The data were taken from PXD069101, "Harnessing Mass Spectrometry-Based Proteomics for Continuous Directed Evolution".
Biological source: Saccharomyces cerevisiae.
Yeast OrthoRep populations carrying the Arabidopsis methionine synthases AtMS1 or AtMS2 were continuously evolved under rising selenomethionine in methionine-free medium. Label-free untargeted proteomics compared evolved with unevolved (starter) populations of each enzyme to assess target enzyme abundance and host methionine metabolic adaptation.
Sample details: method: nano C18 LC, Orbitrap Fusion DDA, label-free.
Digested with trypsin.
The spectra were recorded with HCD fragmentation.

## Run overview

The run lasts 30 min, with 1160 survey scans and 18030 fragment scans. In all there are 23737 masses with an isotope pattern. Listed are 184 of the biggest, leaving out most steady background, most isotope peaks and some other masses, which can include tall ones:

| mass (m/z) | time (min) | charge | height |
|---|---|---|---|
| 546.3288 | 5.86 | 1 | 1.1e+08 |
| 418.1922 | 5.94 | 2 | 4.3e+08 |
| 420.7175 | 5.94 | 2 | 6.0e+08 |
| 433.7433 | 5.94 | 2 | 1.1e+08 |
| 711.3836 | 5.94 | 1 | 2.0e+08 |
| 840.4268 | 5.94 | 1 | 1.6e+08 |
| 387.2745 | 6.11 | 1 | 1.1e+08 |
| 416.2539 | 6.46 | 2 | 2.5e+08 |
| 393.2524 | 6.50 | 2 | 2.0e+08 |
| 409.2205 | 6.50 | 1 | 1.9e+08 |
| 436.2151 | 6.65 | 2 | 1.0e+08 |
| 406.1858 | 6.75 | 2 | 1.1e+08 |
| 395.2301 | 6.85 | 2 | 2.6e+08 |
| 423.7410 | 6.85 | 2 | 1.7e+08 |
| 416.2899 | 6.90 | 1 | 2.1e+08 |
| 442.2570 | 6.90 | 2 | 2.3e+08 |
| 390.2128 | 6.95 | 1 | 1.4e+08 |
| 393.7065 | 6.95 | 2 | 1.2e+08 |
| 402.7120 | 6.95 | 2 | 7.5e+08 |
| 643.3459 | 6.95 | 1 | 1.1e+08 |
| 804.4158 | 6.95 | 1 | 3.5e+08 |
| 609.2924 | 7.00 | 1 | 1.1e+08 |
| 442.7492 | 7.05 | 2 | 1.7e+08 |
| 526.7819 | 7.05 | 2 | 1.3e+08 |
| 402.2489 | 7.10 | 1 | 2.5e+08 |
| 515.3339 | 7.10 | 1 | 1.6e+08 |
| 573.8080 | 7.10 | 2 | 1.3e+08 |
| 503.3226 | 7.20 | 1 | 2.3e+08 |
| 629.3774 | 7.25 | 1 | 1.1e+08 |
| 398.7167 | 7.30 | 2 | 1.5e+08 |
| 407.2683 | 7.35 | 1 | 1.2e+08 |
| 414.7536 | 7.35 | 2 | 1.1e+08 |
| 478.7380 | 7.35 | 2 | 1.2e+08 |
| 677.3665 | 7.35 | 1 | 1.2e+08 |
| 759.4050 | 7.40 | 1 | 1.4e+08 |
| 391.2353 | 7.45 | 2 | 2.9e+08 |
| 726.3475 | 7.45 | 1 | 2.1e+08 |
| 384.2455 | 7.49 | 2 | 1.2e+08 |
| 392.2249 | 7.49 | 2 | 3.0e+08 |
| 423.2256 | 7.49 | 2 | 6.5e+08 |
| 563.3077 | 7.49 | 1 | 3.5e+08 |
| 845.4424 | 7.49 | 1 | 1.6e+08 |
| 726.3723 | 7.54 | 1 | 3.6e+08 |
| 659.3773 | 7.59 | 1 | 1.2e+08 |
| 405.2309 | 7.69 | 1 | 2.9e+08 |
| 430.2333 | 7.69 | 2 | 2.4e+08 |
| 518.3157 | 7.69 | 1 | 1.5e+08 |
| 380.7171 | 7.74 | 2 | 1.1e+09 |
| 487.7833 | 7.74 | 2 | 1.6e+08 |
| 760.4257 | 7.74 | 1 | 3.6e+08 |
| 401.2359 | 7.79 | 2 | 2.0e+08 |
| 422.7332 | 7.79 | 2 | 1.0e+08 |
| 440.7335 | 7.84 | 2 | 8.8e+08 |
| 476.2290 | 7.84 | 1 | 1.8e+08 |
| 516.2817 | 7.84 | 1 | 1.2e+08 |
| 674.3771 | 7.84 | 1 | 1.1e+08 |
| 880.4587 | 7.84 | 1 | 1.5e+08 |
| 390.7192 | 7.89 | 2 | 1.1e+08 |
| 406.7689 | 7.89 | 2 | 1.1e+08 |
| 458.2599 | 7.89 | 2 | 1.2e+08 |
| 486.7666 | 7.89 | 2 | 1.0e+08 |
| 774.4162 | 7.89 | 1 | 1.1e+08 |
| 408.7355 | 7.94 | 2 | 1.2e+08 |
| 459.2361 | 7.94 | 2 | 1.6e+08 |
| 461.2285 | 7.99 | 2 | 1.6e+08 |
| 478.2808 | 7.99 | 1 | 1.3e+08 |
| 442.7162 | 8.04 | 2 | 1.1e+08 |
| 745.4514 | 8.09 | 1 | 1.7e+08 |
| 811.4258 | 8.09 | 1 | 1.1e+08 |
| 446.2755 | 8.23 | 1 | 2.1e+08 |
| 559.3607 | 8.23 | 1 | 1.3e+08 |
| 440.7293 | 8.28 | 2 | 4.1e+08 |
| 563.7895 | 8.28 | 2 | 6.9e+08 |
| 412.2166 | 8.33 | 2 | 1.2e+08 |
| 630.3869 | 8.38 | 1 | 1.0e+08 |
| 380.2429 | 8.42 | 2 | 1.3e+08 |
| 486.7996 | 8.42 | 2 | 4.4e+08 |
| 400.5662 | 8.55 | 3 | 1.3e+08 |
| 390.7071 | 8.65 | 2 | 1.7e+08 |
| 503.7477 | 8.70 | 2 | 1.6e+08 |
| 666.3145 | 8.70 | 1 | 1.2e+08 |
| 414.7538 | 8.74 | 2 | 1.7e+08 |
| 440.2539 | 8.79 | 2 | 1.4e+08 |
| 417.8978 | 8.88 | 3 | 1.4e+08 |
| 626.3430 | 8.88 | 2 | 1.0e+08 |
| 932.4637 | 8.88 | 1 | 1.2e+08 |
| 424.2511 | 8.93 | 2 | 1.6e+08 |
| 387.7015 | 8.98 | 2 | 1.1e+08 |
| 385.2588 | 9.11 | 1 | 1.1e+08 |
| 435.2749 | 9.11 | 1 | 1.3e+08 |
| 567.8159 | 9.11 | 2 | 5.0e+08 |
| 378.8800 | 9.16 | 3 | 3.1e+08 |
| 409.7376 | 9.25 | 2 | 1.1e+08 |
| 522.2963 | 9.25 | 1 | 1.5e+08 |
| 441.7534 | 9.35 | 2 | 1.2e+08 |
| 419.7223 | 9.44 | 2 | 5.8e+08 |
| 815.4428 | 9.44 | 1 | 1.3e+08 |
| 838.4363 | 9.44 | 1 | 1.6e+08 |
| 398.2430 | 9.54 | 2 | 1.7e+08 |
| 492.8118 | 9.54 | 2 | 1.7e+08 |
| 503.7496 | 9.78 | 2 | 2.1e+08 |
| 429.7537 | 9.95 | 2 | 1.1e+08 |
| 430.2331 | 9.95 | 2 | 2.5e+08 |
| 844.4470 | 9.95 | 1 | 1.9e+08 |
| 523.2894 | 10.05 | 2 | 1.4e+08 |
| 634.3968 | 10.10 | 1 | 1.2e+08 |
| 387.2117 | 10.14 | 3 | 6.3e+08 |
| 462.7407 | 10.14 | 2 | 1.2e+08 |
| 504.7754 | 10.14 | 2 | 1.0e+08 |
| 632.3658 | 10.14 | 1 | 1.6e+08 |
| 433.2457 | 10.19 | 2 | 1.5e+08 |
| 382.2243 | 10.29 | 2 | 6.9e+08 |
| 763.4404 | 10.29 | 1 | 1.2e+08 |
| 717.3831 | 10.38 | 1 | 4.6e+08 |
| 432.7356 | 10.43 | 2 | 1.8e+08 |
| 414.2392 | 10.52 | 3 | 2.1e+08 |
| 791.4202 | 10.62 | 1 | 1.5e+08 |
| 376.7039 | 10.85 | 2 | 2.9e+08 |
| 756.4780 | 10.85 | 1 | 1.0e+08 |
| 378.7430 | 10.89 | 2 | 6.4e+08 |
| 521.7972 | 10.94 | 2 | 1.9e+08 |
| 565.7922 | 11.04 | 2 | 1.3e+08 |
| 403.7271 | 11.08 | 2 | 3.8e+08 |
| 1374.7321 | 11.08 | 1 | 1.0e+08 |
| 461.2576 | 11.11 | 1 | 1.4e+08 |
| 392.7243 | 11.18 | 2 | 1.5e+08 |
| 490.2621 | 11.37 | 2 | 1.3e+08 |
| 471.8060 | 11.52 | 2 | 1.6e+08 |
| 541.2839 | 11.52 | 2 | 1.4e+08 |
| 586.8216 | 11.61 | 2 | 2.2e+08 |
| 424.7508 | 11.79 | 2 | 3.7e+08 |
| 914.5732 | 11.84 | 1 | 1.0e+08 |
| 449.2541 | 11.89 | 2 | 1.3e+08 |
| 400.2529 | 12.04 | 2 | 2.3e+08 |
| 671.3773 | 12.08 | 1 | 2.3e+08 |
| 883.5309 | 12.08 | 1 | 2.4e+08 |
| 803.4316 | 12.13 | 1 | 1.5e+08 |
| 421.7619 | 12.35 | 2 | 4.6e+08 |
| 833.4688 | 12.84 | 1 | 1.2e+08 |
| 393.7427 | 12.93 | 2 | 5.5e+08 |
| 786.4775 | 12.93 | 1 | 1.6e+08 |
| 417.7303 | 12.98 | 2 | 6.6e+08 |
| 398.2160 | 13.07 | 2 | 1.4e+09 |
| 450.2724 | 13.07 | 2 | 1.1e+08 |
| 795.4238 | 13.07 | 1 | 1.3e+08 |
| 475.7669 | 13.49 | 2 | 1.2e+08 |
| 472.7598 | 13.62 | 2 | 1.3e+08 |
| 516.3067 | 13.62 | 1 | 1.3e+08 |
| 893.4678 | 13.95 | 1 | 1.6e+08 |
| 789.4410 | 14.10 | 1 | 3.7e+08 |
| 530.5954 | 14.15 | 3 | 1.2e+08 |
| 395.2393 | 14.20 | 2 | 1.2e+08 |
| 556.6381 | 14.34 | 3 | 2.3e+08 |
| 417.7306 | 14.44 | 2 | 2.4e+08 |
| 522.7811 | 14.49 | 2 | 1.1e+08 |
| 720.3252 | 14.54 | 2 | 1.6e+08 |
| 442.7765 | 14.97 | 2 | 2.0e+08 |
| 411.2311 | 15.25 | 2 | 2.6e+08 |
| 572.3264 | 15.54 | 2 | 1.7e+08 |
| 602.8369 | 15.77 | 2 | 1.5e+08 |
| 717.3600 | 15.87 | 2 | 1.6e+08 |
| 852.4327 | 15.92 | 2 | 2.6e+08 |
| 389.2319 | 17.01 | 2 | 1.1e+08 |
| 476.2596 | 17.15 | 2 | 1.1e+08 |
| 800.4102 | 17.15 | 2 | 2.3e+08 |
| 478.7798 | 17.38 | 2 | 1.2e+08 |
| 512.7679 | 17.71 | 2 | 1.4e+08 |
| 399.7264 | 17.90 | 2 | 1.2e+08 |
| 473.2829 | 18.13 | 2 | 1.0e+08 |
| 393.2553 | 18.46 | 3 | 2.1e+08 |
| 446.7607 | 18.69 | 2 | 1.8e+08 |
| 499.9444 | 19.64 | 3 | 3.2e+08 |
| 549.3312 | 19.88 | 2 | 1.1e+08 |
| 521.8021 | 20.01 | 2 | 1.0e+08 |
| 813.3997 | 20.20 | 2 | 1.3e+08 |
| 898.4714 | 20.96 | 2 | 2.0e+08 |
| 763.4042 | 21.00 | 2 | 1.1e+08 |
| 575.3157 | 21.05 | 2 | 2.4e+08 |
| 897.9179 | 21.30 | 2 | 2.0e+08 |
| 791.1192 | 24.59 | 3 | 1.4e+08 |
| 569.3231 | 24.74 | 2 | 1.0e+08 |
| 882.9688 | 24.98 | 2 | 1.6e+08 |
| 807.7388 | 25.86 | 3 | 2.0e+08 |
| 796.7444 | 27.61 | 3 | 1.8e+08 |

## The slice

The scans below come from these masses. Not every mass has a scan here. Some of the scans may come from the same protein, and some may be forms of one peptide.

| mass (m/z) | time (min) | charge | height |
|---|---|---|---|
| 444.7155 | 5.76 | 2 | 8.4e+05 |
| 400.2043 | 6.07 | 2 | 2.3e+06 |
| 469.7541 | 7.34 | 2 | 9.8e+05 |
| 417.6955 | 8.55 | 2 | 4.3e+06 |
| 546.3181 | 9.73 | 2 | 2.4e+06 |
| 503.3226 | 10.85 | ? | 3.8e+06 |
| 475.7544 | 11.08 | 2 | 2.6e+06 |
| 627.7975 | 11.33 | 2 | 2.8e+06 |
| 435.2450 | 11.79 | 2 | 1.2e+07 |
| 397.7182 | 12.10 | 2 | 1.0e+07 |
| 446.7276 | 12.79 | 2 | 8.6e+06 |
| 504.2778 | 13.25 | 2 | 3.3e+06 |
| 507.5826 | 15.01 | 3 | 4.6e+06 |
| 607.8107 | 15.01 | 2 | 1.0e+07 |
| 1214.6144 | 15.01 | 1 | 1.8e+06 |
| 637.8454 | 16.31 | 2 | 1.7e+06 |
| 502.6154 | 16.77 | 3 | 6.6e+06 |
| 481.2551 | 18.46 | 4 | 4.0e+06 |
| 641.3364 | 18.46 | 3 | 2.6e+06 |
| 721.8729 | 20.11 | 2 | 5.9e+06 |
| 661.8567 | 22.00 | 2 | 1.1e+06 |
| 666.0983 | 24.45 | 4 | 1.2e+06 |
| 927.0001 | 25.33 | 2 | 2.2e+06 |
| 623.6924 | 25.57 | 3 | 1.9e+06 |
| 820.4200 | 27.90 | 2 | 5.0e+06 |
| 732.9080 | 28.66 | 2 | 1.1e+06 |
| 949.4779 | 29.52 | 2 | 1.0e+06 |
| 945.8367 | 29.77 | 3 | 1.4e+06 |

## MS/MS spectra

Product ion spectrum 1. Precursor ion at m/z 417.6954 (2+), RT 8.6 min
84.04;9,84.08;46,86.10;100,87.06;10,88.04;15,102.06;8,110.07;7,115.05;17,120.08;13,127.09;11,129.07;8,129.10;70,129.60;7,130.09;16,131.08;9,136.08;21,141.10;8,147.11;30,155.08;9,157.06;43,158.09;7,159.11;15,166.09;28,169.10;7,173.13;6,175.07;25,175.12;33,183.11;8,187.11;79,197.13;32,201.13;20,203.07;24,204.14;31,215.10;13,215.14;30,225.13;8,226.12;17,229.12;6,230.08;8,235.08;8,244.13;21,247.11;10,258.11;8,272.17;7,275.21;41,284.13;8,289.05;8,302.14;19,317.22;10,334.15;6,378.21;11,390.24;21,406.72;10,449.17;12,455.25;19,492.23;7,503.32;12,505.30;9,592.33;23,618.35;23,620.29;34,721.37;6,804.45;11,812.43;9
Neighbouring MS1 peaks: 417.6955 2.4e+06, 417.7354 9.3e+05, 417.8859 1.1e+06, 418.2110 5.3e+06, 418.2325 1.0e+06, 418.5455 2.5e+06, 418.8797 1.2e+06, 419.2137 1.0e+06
Annotated peaks:
175.12 → y1+ +R
492.23 → y4+ +AMD
620.29 → y6+ +GA
215.10 → b2+ +DV
158.09 → y1-NH3+
302.14 → y6-NH3++
88.04 → a1+
187.11 → a2+
244.13 → a3+
Ranked matches:
1. DVGAAMDR - good, 85%
2. none of these - speculative, 15%
Protein: Arginine--tRNA ligase, cytoplasmic (YDR341C, Q05506)

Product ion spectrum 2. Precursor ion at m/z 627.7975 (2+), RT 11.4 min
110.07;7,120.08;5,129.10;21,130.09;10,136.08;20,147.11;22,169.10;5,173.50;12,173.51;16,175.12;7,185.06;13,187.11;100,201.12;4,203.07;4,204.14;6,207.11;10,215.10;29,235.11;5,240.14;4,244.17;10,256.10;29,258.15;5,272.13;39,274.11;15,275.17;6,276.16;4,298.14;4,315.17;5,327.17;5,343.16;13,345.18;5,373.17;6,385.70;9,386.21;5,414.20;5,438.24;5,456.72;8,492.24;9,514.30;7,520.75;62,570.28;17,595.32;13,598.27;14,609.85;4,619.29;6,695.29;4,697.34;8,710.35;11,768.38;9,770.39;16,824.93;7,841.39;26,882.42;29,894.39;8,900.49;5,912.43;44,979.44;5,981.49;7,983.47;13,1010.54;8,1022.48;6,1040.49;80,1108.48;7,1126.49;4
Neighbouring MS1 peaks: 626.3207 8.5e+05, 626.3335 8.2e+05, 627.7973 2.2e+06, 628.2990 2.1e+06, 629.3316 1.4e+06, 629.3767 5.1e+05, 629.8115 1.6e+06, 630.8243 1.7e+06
Relative to scan 1, this peptide measures about 420.20 Da heavier. Recurring here: scan 1's b2+. Shifted by that mass: scan 1's y1+ to 595.32 (y4+ here), y4+ to 912.43 (y7+ here), y6+ to 1040.49 (y9+ here).
Annotated peaks:
147.11 → y1+ +K
276.16 → y2+ +E
595.32 → y4+ +RY
710.35 → y5+ +D
841.39 → y6+ +M
912.43 → y7+ +A
456.72 → y7++
983.47 → y8+ +A
492.24 → y8++
1040.49 → y9+ +G
520.75 → y9++
570.28 → y10++ +V
215.10 → b2+ +DV
272.13 → b3+ +G
343.16 → b4+ +A
414.20 → b5+ +A
979.44 → b9+
1108.48 → b10+ +E
129.10 → y1-H2O+
130.09 → y1-NH3+
258.15 → y2-H2O+
1022.48 → y9-H2O+
187.11 → a2+
315.17 → a4+
386.21 → a5+
619.29 → precursor-NH3++
136.08 → immonium Y
Ranked matches:
1. DVGAAMDRYEK - firm, 99%
Protein: Arginine--tRNA ligase, cytoplasmic (YDR341C, Q05506)

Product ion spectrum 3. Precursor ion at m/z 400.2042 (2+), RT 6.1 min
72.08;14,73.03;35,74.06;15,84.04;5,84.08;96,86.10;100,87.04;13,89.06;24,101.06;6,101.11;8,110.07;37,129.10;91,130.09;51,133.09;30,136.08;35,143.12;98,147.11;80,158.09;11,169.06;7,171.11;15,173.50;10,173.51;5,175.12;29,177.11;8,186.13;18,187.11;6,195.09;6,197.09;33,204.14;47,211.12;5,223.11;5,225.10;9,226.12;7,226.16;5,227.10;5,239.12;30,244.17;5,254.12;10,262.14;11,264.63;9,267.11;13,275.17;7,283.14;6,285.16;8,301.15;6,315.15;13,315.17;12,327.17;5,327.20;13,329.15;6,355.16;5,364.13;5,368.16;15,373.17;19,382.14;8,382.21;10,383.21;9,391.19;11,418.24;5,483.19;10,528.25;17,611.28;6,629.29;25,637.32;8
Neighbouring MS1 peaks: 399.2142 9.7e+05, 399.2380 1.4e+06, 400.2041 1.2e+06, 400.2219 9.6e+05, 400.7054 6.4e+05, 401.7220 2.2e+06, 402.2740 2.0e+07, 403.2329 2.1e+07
Annotated peaks:
147.11 → y1+ +K
262.14 → y2+ +D
391.19 → y3+ +E
528.25 → y4+ +H
264.63 → y4++
629.29 → y5+ +T
315.15 → y5++
171.11 → b2+ +GL
129.10 → y1-H2O+
130.09 → y1-NH3+
373.17 → y3-H2O+
611.28 → y5-H2O+
143.12 → a2+
244.17 → a3+
364.13 → int HED-H2O
368.16 → int THE
382.14 → int HED
483.19 → int THED
74.06 → immonium T
84.04 → immonium E-H2O
84.08 → immonium K-NH3
86.10 → immonium L/I
101.11 → immonium K
110.07 → immonium H
Ranked matches:
1. GLTHEDK - firm, 99%
Protein: Arginine--tRNA ligase, cytoplasmic (YDR341C, Q05506)

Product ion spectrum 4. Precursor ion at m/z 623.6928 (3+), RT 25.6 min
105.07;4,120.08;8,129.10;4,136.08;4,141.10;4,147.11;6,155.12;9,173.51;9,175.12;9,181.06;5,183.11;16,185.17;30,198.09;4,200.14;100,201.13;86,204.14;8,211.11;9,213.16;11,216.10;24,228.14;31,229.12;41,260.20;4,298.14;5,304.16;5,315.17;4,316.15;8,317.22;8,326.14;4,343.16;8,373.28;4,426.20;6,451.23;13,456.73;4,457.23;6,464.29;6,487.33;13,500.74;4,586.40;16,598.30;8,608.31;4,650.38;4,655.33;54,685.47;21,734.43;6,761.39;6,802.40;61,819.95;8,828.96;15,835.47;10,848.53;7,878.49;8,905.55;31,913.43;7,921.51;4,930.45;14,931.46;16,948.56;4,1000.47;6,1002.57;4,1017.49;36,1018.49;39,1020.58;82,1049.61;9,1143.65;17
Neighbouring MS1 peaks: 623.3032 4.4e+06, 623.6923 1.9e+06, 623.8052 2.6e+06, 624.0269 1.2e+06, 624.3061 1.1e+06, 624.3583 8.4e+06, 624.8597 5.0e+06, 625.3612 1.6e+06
Annotated peaks:
147.11 → y1+ +K
204.14 → y2+ +G
317.22 → y3+ +L
464.29 → y4+ +F
734.43 → y7+ +GNV
835.47 → y8+ +T
948.56 → y9+ +I
1049.61 → y10+ +T
650.38 → y12++ +HL
828.96 → y15++ +ELD
878.49 → y16++ +V
213.16 → b2+ +IV
921.51 → b8+
129.10 → y1-H2O+
819.95 → y15-H2O++
185.17 → a2+
120.08 → immonium F
Ranked matches:
1. IVELDHLTITGNVFLGK - good, 90%
Protein: UTP--glucose-1-phosphate uridylyltransferase (UGP1, P32861)

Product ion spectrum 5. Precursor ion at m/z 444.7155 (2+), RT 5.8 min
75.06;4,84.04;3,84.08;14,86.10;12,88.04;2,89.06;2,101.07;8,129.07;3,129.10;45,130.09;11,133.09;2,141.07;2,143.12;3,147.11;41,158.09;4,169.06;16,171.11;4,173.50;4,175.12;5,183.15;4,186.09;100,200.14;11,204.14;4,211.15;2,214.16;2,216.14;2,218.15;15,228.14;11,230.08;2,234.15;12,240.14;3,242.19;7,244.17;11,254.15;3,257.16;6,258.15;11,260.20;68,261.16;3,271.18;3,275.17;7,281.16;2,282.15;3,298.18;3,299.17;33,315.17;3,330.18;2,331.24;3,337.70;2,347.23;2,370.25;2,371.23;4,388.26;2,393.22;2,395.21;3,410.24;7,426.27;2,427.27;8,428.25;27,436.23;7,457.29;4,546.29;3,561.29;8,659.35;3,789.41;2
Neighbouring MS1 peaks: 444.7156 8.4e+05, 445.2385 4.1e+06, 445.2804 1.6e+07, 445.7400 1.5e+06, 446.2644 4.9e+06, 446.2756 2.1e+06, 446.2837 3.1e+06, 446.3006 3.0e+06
Annotated peaks:
175.12 → y1+ +R
457.29 → y4+ +GPK
659.35 → y6+ +SD
330.18 → y6++
230.08 → b2+ +ND
158.09 → y1-NH3+
84.08 → immonium K-NH3
88.04 → immonium D
Ranked matches:
1. NDSDGPKR - good, 90%
Protein: Eukaryotic translation initiation factor 1A (TIF11, P38912)

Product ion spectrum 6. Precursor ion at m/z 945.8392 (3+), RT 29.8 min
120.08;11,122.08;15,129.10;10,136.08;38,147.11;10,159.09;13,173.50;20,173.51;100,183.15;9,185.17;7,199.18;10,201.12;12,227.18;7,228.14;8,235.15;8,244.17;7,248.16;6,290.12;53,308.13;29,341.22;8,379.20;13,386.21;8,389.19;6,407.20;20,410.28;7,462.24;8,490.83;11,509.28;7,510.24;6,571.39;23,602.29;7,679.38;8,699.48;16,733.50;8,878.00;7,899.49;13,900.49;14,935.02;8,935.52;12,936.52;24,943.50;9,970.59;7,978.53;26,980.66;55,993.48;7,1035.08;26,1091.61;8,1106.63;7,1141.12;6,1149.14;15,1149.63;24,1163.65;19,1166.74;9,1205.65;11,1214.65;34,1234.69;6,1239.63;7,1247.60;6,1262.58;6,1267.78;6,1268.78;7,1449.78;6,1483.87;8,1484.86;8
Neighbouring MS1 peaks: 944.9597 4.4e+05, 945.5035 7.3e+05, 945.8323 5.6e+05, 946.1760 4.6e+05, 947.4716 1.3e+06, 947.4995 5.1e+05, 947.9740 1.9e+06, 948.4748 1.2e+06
Annotated peaks: -
Ranked matches: no peptide assigned

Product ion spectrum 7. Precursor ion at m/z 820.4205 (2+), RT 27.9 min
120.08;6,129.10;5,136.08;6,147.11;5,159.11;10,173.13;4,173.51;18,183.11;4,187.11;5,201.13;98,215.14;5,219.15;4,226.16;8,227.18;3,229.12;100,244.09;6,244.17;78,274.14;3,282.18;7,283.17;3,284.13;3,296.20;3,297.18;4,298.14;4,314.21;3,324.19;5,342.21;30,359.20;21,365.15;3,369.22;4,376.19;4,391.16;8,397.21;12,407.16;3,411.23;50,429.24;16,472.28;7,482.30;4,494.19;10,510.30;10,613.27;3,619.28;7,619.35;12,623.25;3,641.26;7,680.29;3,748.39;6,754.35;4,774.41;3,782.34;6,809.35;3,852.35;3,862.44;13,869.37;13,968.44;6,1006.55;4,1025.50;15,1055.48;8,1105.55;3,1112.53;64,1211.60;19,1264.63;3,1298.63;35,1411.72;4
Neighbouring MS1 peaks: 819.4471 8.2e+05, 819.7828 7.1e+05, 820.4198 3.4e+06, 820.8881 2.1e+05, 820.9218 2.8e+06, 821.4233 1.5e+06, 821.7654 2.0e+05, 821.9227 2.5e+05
Annotated peaks:
147.11 → y1+ +K
244.17 → y2+ +P
359.20 → y3+ +D
472.28 → y4+ +I
619.35 → y5+ +F
748.39 → y6+ +E
862.44 → y7+ +N
1025.50 → y8+ +Y
1112.53 → y9+ +S
1211.60 → y10+ +V
1298.63 → y11+ +S
1411.72 → y12+ +L
229.12 → b2+ +DL
342.21 → b3+ +L
429.24 → b4+ +S
129.10 → y1-H2O+
226.16 → y2-H2O+
324.19 → b3-H2O+
411.23 → b4-H2O+
510.30 → b5-H2O+
1264.63 → b11-NH3+
201.13 → a2+
314.21 → a3+
159.11 → int SV-CO
187.11 → int SV
227.18 → int LL
244.09 → int NE
274.14 → int SVS
365.15 → int SYN
376.19 → int FID
391.16 → int NEF
407.16 → int YNE
494.19 → int SYNE
120.08 → immonium F
136.08 → immonium Y
Ranked matches:
1. DLLSVSYNEFIDPK - firm, 99%
Protein: Probable oxidoreductase AIM17 (AIM17, P23180)

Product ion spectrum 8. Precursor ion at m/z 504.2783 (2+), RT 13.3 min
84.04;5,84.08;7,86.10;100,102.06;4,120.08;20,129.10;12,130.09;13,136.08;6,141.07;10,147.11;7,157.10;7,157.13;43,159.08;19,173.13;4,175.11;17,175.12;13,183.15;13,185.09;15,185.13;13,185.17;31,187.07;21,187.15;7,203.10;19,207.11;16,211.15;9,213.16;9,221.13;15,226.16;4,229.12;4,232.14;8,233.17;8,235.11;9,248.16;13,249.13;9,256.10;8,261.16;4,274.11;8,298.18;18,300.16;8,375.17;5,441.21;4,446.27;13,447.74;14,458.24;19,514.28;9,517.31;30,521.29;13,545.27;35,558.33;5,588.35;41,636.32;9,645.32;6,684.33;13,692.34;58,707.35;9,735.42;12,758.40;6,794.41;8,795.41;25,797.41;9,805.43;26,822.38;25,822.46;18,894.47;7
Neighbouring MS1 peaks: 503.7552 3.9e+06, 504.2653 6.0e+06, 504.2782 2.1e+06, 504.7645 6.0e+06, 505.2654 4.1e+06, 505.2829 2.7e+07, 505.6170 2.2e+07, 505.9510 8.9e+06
Annotated peaks:
147.11 → y1+ +K
248.16 → y2+ +T
684.33 → y6+
797.41 → y7+ +L
894.47 → y8+ +P
447.74 → y8++
211.15 → b2+ +LP
129.10 → y1-H2O+
130.09 → y1-NH3+
183.15 → a2+
298.18 → int PLS
84.08 → immonium K-NH3
86.10 → immonium L/I
136.08 → immonium Y
Ranked matches:
1. LPLSAYDTK - firm, 99%
Protein: Dolichyl-diphosphooligosaccharide--protein glycosyltransferase subunit 1 (OST1, P41543)
Probably mixed in: GESFAASIAR, 2+, precursor 504.76. Ions: y1+ 175.12, b2+ 187.07, b3+ 274.11, y4+ 446.27, y5+ 517.31, y6+ 588.35, y7+ 735.42, y8+ 822.46

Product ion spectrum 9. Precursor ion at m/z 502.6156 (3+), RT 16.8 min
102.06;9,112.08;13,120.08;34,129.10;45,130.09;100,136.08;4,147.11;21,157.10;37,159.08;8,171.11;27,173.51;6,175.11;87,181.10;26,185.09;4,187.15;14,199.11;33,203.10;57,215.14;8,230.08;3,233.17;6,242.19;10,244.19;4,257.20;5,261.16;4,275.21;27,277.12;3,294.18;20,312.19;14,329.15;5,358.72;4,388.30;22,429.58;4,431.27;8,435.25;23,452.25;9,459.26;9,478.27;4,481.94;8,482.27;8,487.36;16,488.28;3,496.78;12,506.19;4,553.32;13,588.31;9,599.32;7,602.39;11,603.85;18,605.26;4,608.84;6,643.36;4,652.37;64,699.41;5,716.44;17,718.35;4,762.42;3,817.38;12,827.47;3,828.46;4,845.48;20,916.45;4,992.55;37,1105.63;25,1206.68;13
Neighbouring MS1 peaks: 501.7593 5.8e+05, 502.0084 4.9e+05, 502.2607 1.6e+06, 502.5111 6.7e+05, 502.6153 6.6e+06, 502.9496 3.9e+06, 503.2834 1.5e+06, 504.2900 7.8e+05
Annotated peaks:
147.11 → y1+ +K
275.21 → y2+ +K
388.30 → y3+ +I
487.36 → y4+ +V
244.19 → y4++
602.39 → y5+ +D
716.44 → y6+ +N
358.72 → y6++
845.48 → y7+ +E
992.55 → y8+ +F
496.78 → y8++
1105.63 → y9+ +L
553.32 → y9++
1206.68 → y10+ +T
603.85 → y10++
652.37 → y11++ +P
435.25 → y11+++
203.10 → b2+ +TT
129.10 → y1-H2O+
130.09 → y1-NH3+
257.20 → y2-H2O+
699.41 → y6-NH3+
827.47 → y7-H2O+
828.46 → y7-NH3+
643.36 → y11-H2O++
185.09 → b2-H2O+
175.11 → a2+
171.11 → int TP-CO
181.10 → int TP-H2O
187.15 → int TL-CO
199.11 → int TP
215.14 → int TL
230.08 → int ND
233.17 → int LF-CO
242.19 → int IK
261.16 → int LF
277.12 → int FE
294.18 → int PTL-H2O
312.19 → int PTL
329.15 → int NDV
459.26 → int PTLF
506.19 → int FEND
588.31 → int PTLFE
102.06 → immonium E
120.08 → immonium F
Ranked matches:
1. TTPTLFENDVIKK - firm, 99%
Protein: NADPH-dependent aldose reductase GRE3 (GRE3, P38715)

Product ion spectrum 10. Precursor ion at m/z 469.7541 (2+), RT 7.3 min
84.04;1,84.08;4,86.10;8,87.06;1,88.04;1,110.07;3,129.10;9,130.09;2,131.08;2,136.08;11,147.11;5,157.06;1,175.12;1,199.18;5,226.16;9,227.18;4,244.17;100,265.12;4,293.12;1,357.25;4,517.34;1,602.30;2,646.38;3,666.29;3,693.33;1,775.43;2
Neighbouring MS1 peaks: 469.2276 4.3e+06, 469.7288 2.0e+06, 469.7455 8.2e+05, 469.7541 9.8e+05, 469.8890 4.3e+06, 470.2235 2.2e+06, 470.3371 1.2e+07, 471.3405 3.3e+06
Annotated peaks:
147.11 → y1+ +K
517.34 → y4+ +LKE
646.38 → y5+ +E
775.43 → y6+ +E
293.12 → b2+ +YE
129.10 → y1-H2O+
130.09 → y1-NH3+
265.12 → a2+
84.04 → immonium E-H2O
84.08 → immonium K-NH3
86.10 → immonium L/I
136.08 → immonium Y
Ranked matches:
1. YEELKEK - fair, 80%
2. none of these - speculative, 20%
Protein: Tropomyosin-1 (TPM1, P17536) (or a close relative), if the peptide is right

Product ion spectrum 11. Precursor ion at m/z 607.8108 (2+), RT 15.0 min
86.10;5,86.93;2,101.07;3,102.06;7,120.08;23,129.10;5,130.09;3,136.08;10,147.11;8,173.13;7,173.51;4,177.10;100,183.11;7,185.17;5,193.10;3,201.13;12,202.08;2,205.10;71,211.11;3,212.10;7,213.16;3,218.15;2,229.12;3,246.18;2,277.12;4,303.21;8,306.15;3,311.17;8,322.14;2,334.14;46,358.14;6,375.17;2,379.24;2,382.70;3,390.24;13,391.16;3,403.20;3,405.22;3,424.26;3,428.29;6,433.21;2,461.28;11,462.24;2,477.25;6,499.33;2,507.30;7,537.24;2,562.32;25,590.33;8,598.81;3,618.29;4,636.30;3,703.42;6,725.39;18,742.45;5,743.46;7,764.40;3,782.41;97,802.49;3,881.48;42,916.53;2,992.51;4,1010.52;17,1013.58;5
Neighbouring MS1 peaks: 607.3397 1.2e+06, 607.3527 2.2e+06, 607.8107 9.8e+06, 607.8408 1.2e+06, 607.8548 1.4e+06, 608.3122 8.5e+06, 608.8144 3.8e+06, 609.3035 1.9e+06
Annotated peaks:
147.11 → y1+ +K
246.18 → y2+ +V
303.21 → y3+ +G
390.24 → y4+ +S
461.28 → y5+ +A
562.32 → y6+ +T
725.39 → y7+ +Y
782.41 → y8+ +G
881.48 → y9+ +V
1010.52 → y10+ +E
205.10 → b2+ +GF
334.14 → b3+ +E
433.21 → b4+ +V
129.10 → y1-H2O+
130.09 → y1-NH3+
764.40 → y8-H2O+
382.70 → y8-H2O++
992.51 → y10-H2O+
177.10 → a2+
306.15 → a3+
405.22 → a4+
598.81 → precursor-H2O++
201.13 → int EV-CO
211.11 → int EV-H2O
229.12 → int EV
277.12 → int FE
322.14 → int GYT
102.06 → immonium E
120.08 → immonium F
136.08 → immonium Y
Ranked matches:
1. GFEVGYTASGVK - firm, 99%
Protein: Arginine biosynthesis bifunctional protein ArgJ, mitochondrial (ARG7, Q04728)

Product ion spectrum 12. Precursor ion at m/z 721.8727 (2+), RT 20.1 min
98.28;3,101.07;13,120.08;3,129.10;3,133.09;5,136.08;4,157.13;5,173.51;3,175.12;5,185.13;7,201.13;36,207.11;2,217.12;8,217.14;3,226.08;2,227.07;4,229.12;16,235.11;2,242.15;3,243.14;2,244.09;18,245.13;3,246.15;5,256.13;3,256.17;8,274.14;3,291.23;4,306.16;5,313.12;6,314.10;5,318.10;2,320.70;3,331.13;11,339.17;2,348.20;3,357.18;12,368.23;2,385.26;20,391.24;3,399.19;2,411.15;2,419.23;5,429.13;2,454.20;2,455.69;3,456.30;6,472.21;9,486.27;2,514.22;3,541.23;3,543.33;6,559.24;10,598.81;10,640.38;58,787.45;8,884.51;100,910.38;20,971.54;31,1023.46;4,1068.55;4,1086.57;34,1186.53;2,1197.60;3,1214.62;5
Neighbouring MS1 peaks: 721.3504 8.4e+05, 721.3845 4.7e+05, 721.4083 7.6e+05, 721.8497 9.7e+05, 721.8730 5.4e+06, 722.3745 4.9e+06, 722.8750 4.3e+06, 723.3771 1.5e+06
Annotated peaks:
175.12 → y1+ +R
385.26 → y3+ +PL
456.30 → y4+ +A
543.33 → y5+ +S
640.38 → y6+ +P
320.70 → y6++
787.45 → y7+ +F
884.51 → y8+ +P
971.54 → y9+ +S
486.27 → y9++
1086.57 → y10+ +D
1214.62 → y11+ +Q
229.12 → b2+ +DL
357.18 → b3+ +Q
472.21 → b4+ +D
559.24 → b5+ +S
368.23 → y3-NH3+
1068.55 → y10-H2O+
1197.60 → y11-NH3+
598.81 → y11-H2O++
339.17 → b3-H2O+
454.20 → b4-H2O+
541.23 → b5-H2O+
201.13 → a2+
217.14 → int PF-CO
242.15 → int LQ
244.09 → int QD
245.13 → int PF
256.13 → int PSA
313.12 → int QDS-H2O
331.13 → int QDS
101.07 → immonium Q
120.08 → immonium F
Ranked matches:
1. DLQDSPFPSAPLR - firm, 99%
Protein: F-actin-capping protein subunit beta (CAP2, P13517)

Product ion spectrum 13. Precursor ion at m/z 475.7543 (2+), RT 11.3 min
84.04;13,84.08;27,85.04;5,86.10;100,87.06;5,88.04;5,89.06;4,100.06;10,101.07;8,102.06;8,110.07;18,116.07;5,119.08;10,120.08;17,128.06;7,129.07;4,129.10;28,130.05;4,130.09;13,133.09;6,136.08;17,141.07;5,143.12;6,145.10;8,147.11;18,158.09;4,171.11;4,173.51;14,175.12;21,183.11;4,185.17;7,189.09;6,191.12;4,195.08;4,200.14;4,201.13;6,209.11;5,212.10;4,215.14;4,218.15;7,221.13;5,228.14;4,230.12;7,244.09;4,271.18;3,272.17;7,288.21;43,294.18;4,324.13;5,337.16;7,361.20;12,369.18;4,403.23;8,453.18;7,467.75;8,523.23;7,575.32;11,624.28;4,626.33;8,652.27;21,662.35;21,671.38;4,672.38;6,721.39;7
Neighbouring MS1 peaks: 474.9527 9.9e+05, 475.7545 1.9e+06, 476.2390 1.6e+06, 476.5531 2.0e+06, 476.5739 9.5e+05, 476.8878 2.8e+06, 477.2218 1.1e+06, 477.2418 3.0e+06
Annotated peaks:
147.11 → y1+ +K
294.18 → y2+ +F
721.39 → y6+
361.20 → y6++
230.12 → b2+ +TQ
129.10 → y1-H2O+
130.09 → y1-NH3+
212.10 → b2-H2O+
84.04 → immonium E-H2O
84.08 → immonium K-NH3
86.10 → immonium L/I
87.06 → immonium N
101.07 → immonium Q
102.06 → immonium E
120.08 → immonium F
Ranked matches:
1. TQALNEFK - fair, 80%
2. none of these - speculative, 20%
Protein: ATP-dependent RNA helicase DBP3 (DBP3, P20447), if the peptide is right

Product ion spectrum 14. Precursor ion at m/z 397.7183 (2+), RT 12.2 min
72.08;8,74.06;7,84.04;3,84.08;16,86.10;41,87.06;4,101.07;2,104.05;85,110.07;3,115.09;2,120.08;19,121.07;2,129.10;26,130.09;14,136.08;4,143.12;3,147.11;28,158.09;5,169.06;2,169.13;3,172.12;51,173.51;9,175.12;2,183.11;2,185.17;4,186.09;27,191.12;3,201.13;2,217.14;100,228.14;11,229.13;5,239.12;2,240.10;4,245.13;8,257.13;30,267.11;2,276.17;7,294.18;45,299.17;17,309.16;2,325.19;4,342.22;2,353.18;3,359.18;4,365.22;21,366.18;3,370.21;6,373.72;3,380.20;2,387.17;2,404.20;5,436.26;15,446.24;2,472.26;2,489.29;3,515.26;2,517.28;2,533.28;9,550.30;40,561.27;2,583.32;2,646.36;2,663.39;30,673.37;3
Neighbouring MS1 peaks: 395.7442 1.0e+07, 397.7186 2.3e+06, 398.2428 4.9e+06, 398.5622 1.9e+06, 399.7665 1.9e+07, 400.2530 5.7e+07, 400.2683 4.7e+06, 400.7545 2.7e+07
Annotated peaks:
147.11 → y1+ +K
294.18 → y2+ +F
365.22 → y3+ +A
436.26 → y4+ +A
550.30 → y5+ +N
663.39 → y6+ +L
245.13 → b2+ +ML
359.18 → b3+ +N
129.10 → y1-H2O+
130.09 → y1-NH3+
276.17 → y2-H2O+
533.28 → y5-NH3+
646.36 → y6-NH3+
217.14 → a2+
158.09 → int NA-CO
186.09 → int NA
228.14 → int LN
257.13 → int NAA
299.17 → int LNA
370.21 → int LNAA
404.20 → int NAAF
84.08 → immonium K-NH3
86.10 → immonium L/I
87.06 → immonium N
104.05 → immonium M
120.08 → immonium F
Ranked matches:
1. MLNAAFK - firm, 99%
Protein: Protein ZPS1 (ZPS1, Q12512)

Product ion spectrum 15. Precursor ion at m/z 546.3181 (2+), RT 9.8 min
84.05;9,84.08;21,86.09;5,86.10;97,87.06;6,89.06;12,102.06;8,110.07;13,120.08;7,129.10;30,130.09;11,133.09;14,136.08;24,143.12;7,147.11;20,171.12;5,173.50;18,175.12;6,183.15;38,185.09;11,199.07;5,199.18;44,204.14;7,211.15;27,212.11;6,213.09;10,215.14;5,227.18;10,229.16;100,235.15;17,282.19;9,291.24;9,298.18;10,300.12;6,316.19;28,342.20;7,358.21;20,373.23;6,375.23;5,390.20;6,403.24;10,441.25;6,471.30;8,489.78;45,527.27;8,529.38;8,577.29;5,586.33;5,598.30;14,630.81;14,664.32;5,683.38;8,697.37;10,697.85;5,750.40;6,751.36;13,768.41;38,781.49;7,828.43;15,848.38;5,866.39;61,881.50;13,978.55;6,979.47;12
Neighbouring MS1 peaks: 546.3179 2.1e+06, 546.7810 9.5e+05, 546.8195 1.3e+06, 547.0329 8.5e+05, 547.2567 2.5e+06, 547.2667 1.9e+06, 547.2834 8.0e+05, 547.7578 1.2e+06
Annotated peaks:
147.11 → y1+ +K
204.14 → y2+ +G
390.20 → y4+ +GE
527.27 → y5+ +H
598.30 → y6+ +A
697.37 → y7+ +V
768.41 → y8+ +A
881.50 → y9+ +I
441.25 → y9++
978.55 → y10+ +P
489.78 → y10++
211.15 → b2+ +LP
129.10 → y1-H2O+
130.09 → y1-NH3+
750.40 → y8-H2O+
183.15 → a2+
282.19 → int PIA
84.05 → immonium E-H2O
84.08 → immonium K-NH3
86.10 → immonium L/I
102.06 → immonium E
110.07 → immonium H
Ranked matches:
1. LPIAVAHGEGK - firm, 99%
Protein: Phosphoribosylformylglycinamidine synthase (ADE6, P38972)
Probably mixed in: IIDSSSDLDK, 2+, precursor 546.78. Ions: b2+ 227.18, y3+ 375.23, y5+ 577.29, y6+ 664.32, y7+ 751.36, y8+ 866.39, y9+ 979.47

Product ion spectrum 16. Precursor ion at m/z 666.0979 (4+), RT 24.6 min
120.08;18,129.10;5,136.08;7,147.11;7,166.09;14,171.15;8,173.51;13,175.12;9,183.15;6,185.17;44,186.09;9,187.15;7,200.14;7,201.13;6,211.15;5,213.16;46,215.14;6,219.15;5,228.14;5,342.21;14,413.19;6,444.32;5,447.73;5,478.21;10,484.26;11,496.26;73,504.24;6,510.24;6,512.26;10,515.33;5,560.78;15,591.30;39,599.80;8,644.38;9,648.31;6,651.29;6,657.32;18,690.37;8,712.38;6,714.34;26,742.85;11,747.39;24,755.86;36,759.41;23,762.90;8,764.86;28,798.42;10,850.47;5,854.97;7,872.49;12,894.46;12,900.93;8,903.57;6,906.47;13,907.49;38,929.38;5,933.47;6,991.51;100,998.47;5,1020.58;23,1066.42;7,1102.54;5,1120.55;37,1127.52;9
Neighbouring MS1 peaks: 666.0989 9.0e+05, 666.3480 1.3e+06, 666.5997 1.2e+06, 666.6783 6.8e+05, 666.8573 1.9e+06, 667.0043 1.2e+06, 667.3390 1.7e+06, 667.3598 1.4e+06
Annotated peaks:
147.11 → y1+ +K
187.15 → y3++ +LI
444.32 → y4+ +A
850.47 → y7+ +NYE
907.49 → y8+ +G
1020.58 → y9+ +L
211.15 → b2+ +PL
599.80 → b10++
657.32 → b11++ +D
714.34 → b12++ +N
764.86 → b13++ +T
510.24 → b13+++
129.10 → y1-H2O+
648.31 → b11-H2O++
755.86 → b13-H2O++
183.15 → a2+
136.08 → immonium Y
Ranked matches:
1. PLIEHHDINEDNTLLGNYEALIK - firm, 99%
Protein: Probable oxidoreductase AIM17 (AIM17, P23180)

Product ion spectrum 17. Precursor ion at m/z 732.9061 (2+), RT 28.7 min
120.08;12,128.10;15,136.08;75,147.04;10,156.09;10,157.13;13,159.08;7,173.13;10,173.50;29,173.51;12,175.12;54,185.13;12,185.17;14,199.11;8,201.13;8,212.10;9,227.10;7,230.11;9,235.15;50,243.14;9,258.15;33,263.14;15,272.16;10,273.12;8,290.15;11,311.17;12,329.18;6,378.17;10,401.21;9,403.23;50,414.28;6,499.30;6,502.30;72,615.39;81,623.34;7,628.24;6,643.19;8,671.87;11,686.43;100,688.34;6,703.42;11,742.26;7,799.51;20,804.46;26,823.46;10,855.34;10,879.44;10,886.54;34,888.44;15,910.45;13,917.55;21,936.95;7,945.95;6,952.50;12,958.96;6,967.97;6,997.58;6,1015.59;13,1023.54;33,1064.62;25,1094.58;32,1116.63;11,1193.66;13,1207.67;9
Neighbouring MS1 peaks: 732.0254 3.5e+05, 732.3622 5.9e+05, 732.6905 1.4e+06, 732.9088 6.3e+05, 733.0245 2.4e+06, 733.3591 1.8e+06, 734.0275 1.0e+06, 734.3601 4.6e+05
Annotated peaks:
623.34 → y5+
823.46 → y7+ +SI
952.50 → y8+ +E
1023.54 → y9+ +A
1094.58 → y10+ +A
1207.67 → y11+ +L
258.15 → b3+ +SGL
403.23 → y7-H2O++
120.08 → immonium F
Ranked matches:
1. SGLLAAESIFESIK - good, 90%
Protein: Probable electron transfer flavoprotein-ubiquinone oxidoreductase, mitochondrial (CIR2, Q08822)

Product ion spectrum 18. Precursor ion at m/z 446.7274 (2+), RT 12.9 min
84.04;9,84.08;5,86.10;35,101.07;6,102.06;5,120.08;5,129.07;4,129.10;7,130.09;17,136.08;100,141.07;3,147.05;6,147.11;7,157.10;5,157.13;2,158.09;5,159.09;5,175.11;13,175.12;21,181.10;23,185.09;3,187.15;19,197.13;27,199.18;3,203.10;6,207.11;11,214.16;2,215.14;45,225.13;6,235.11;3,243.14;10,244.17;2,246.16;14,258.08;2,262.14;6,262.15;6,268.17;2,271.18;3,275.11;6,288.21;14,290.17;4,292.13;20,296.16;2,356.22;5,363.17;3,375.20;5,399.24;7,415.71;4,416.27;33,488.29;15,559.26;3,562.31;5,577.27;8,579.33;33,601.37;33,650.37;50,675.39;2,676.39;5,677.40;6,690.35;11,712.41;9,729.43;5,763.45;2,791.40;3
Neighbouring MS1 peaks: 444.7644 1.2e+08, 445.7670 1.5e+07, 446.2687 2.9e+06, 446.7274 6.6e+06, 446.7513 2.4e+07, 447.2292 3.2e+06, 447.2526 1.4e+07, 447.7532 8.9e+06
Annotated peaks:
147.11 → y1+ +K
262.14 → y2+ +D
577.27 → y4+ +EW
690.35 → y5+ +L
791.40 → y6+ +T
203.10 → b2+ +TT
129.10 → y1-H2O+
130.09 → y1-NH3+
559.26 → y4-H2O+
185.09 → b2-H2O+
175.11 → a2+
84.04 → immonium E-H2O
84.08 → immonium K-NH3
86.10 → immonium L/I
102.06 → immonium E
159.09 → immonium W
Ranked matches:
1. TTLEWDK - firm, 99%
Protein: UTP--glucose-1-phosphate uridylyltransferase (UGP1, P32861)

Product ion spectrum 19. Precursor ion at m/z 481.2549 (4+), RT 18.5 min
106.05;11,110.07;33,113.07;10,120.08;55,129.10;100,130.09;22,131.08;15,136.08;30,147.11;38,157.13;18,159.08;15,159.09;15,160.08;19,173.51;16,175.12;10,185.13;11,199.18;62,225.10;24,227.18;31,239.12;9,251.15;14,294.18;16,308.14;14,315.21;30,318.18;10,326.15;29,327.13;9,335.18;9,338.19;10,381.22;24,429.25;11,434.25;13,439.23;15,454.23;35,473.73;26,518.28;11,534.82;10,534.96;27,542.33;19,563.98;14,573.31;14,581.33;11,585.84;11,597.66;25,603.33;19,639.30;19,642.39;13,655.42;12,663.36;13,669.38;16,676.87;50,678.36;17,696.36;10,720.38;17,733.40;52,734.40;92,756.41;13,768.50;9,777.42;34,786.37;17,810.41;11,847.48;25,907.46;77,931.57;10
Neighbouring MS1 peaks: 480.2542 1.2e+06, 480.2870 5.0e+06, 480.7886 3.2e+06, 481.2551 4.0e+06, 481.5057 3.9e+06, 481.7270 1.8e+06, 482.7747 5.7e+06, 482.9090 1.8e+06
Annotated peaks:
147.11 → y1+ +K
294.18 → y2+ +F
381.22 → y3+ +S
581.33 → y5+ +TV
696.36 → y6+ +D
810.41 → y7+ +N
907.46 → y8+ +P
454.23 → y8++
518.28 → y9++ +K
603.33 → y11++ +GL
676.87 → y12++ +F
733.40 → y13++ +L
534.96 → y14+++ +H
563.98 → y15+++ +S
597.66 → y16+++ +T
129.10 → y1-H2O+
130.09 → y1-NH3+
308.14 → int TSH-H2O
318.18 → int LFG
326.15 → int TSH
327.13 → int PND
338.19 → int SHL
439.23 → int TSHL
110.07 → immonium H
120.08 → immonium F
Ranked matches:
1. MTSHLFGLKPNDTVSFK - firm, 99%
Protein: NADH-cytochrome b5 reductase 2 (MCR1, P36060)

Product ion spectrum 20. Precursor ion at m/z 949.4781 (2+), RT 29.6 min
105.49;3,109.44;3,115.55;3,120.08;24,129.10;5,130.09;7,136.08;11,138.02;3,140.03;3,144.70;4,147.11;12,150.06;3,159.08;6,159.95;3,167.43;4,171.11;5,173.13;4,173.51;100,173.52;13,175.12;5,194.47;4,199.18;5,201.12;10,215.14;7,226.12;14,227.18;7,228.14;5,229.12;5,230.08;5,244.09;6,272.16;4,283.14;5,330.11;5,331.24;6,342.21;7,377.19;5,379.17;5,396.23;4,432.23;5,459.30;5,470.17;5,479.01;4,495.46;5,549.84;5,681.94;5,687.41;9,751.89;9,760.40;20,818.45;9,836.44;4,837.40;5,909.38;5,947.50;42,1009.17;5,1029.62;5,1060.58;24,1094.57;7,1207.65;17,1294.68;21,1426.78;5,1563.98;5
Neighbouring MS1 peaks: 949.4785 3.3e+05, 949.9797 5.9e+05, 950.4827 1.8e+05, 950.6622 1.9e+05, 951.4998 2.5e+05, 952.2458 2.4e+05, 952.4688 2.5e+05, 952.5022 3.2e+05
Annotated peaks:
147.11 → y1+ +K
331.24 → y3+ +LA
459.30 → y4+ +Q
687.41 → y6+ +DL
818.45 → y7+ +M
947.50 → y8+ +E
1060.58 → y9+ +I
1207.65 → y10+ +F
1294.68 → y11+ +S
760.40 → y13++ +PQ
379.17 → b4+
129.10 → y1-H2O+
130.09 → y1-NH3+
201.12 → y2-NH3+
751.89 → y13-NH3++
283.14 → int GPQ
120.08 → immonium F
Ranked matches:
1. SSFGPQSFIEMDLQLAK - firm, 99%
Protein: NADPH-dependent aldose reductase GRE3 (GRE3, P38715)

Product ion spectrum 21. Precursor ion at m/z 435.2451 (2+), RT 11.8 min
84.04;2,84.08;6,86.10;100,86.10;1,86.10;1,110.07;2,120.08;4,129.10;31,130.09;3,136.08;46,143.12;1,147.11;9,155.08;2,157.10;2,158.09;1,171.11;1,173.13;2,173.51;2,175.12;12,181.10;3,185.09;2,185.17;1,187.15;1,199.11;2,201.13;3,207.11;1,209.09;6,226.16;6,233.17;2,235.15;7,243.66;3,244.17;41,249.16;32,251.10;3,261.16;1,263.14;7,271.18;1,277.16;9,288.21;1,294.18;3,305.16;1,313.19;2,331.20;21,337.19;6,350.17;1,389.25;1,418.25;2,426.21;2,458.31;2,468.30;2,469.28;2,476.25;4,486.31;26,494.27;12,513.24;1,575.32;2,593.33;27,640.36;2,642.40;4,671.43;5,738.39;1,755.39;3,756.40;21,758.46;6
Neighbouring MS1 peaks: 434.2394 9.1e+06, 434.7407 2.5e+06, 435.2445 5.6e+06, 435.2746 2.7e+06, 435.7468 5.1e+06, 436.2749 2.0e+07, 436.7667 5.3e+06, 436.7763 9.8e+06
Annotated peaks:
147.11 → y1+ +K
244.17 → y2+ +P
331.20 → y3+ +S
494.27 → y4+ +Y
593.33 → y5+ +V
756.40 → y6+ +Y
277.16 → b2+ +IY
129.10 → y1-H2O+
130.09 → y1-NH3+
226.16 → y2-H2O+
313.19 → y3-H2O+
476.25 → y4-H2O+
575.32 → y5-H2O+
738.39 → y6-H2O+
249.16 → a2+
157.10 → int SP-CO
185.09 → int SP
235.15 → int YV-CO
251.10 → int YS
263.14 → int YV
350.17 → int VYS
426.21 → int YVY
513.24 → int YVYS
84.08 → immonium K-NH3
86.10 → immonium L/I
136.08 → immonium Y
Ranked matches:
1. IYVYSPK - firm, 99%
Protein: Putative carboxymethylenebutenolidase (YDL086W, Q07505)

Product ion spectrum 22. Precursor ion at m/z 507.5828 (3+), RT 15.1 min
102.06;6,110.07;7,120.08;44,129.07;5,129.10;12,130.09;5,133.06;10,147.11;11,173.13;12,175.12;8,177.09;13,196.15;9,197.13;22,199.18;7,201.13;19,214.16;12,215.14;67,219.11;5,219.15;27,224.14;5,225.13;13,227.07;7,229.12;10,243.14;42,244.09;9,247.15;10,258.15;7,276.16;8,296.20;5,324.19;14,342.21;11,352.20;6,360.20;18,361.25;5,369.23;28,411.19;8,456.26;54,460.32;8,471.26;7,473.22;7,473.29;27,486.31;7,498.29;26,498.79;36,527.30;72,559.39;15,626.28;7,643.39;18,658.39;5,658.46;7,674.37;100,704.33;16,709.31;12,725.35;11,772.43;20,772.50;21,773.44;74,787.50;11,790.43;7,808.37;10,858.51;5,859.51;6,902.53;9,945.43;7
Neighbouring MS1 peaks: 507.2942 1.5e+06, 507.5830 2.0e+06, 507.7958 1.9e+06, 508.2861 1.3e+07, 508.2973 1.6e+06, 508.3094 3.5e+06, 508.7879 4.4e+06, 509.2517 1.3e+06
Annotated peaks:
147.11 → y1+ +K
276.16 → y2+ +E
709.31 → y7+
808.37 → y8+ +V
945.43 → y9+ +H
473.22 → y9++
704.33 → y13++
201.13 → b2+ +LS
129.10 → y1-H2O+
130.09 → y1-NH3+
258.15 → y2-H2O+
173.13 → a2+
102.06 → immonium E
110.07 → immonium H
120.08 → immonium F
Ranked matches:
1. LSDFLHVSSGSDEK - good, 90%
Protein: Dolichyl-diphosphooligosaccharide--protein glycosyltransferase subunit 1 (OST1, P41543)
Probably mixed in: LDEVVVITK, 2+, precursor 508.31. Ions: b2+ 229.12, y3+ 361.25, y4+ 460.32, y5+ 559.39, y6+ 658.46, y7+ 787.50, y8+ 902.53

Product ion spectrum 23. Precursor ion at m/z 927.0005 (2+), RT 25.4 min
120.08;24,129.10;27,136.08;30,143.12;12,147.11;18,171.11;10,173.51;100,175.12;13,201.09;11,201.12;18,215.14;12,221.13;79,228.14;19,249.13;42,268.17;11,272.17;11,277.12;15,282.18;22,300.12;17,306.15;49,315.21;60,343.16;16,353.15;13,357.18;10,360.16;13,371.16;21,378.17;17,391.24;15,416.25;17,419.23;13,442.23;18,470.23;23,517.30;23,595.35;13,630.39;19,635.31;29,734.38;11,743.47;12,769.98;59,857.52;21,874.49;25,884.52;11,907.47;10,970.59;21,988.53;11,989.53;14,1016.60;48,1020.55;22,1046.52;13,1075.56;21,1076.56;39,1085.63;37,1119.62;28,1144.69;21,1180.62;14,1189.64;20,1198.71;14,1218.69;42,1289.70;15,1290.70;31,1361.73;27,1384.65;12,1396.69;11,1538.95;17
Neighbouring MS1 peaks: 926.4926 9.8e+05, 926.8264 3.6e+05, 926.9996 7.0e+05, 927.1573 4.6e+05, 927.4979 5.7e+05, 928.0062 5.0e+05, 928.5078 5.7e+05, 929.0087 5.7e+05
Annotated peaks:
635.31 → y6+
734.38 → y7+ +V
1289.70 → y12+
907.47 → b8+
1020.55 → b9+ +L
1119.62 → b10+ +V
1218.69 → b11+ +V
120.08 → immonium F
Ranked matches:
1. LAQHNIETLVVPDSAVF - fair, 80%
2. none of these - speculative, 20%
Protein: Translation initiation factor eIF2B subunit beta (GCD7, P32502), if the peptide is right

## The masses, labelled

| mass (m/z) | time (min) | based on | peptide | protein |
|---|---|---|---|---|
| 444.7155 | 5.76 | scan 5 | NDSDGPKR | TIF11 |
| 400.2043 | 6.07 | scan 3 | GLTHEDK | YDR341C |
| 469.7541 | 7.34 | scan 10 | YEELKEK (uncertain) | TPM1 (or a close relative), if the peptide is right |
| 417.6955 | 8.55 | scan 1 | DVGAAMDR | YDR341C |
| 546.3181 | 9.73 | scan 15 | LPIAVAHGEGK | ADE6 |
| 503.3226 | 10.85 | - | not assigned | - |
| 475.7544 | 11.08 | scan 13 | TQALNEFK (uncertain) | DBP3, if the peptide is right |
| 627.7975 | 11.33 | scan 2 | DVGAAMDRYEK | YDR341C |
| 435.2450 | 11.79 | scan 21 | IYVYSPK | YDL086W |
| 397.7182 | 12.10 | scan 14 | MLNAAFK | ZPS1 |
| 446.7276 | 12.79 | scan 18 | TTLEWDK | UGP1 |
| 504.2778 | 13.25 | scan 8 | LPLSAYDTK | OST1 |
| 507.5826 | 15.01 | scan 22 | LSDFLHVSSGSDEK | OST1 |
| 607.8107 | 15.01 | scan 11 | GFEVGYTASGVK | ARG7 |
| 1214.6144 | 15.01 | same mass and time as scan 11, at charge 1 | GFEVGYTASGVK | ARG7 |
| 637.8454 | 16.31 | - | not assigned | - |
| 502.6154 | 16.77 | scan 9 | TTPTLFENDVIKK | GRE3 |
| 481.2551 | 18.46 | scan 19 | MTSHLFGLKPNDTVSFK | MCR1 |
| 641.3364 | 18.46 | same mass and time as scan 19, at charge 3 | MTSHLFGLKPNDTVSFK | MCR1 |
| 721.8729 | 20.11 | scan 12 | DLQDSPFPSAPLR | CAP2 |
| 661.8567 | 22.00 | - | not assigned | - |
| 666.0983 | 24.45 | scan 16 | PLIEHHDINEDNTLLGNYEALIK | AIM17 |
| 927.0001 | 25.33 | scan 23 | LAQHNIETLVVPDSAVF (uncertain) | GCD7, if the peptide is right |
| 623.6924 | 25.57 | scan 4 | IVELDHLTITGNVFLGK | UGP1 |
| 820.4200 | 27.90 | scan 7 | DLLSVSYNEFIDPK | AIM17 |
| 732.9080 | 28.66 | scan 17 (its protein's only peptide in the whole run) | SGLLAAESIFESIK | CIR2 (rests on one peptide) |
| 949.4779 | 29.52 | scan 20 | SSFGPQSFIEMDLQLAK | GRE3 |
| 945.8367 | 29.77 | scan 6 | not assigned | - |

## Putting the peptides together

- Scans 1, 2 and 3: 3 peptides of Arginine--tRNA ligase, cytoplasmic (YDR341C, Q05506). These scans cover residues 313-319 and 351-361 of its 607 residues.
- Scans 4 and 18: 2 peptides of UTP--glucose-1-phosphate uridylyltransferase (UGP1, P32861). These scans cover residues 70-76 and 443-459 of its 499 residues.
- Scans 7 and 16: 2 peptides of Probable oxidoreductase AIM17 (AIM17, P23180). These scans cover residues 158-171 and 322-344 of its 465 residues.
- Scans 8 and 22: 2 peptides of Dolichyl-diphosphooligosaccharide--protein glycosyltransferase subunit 1 (OST1, P41543). These scans cover residues 163-171 and 345-358 of its 476 residues.
- Scans 9 and 20: 2 peptides of NADPH-dependent aldose reductase GRE3 (GRE3, P38715). These scans cover residues 219-248 of its 327 residues.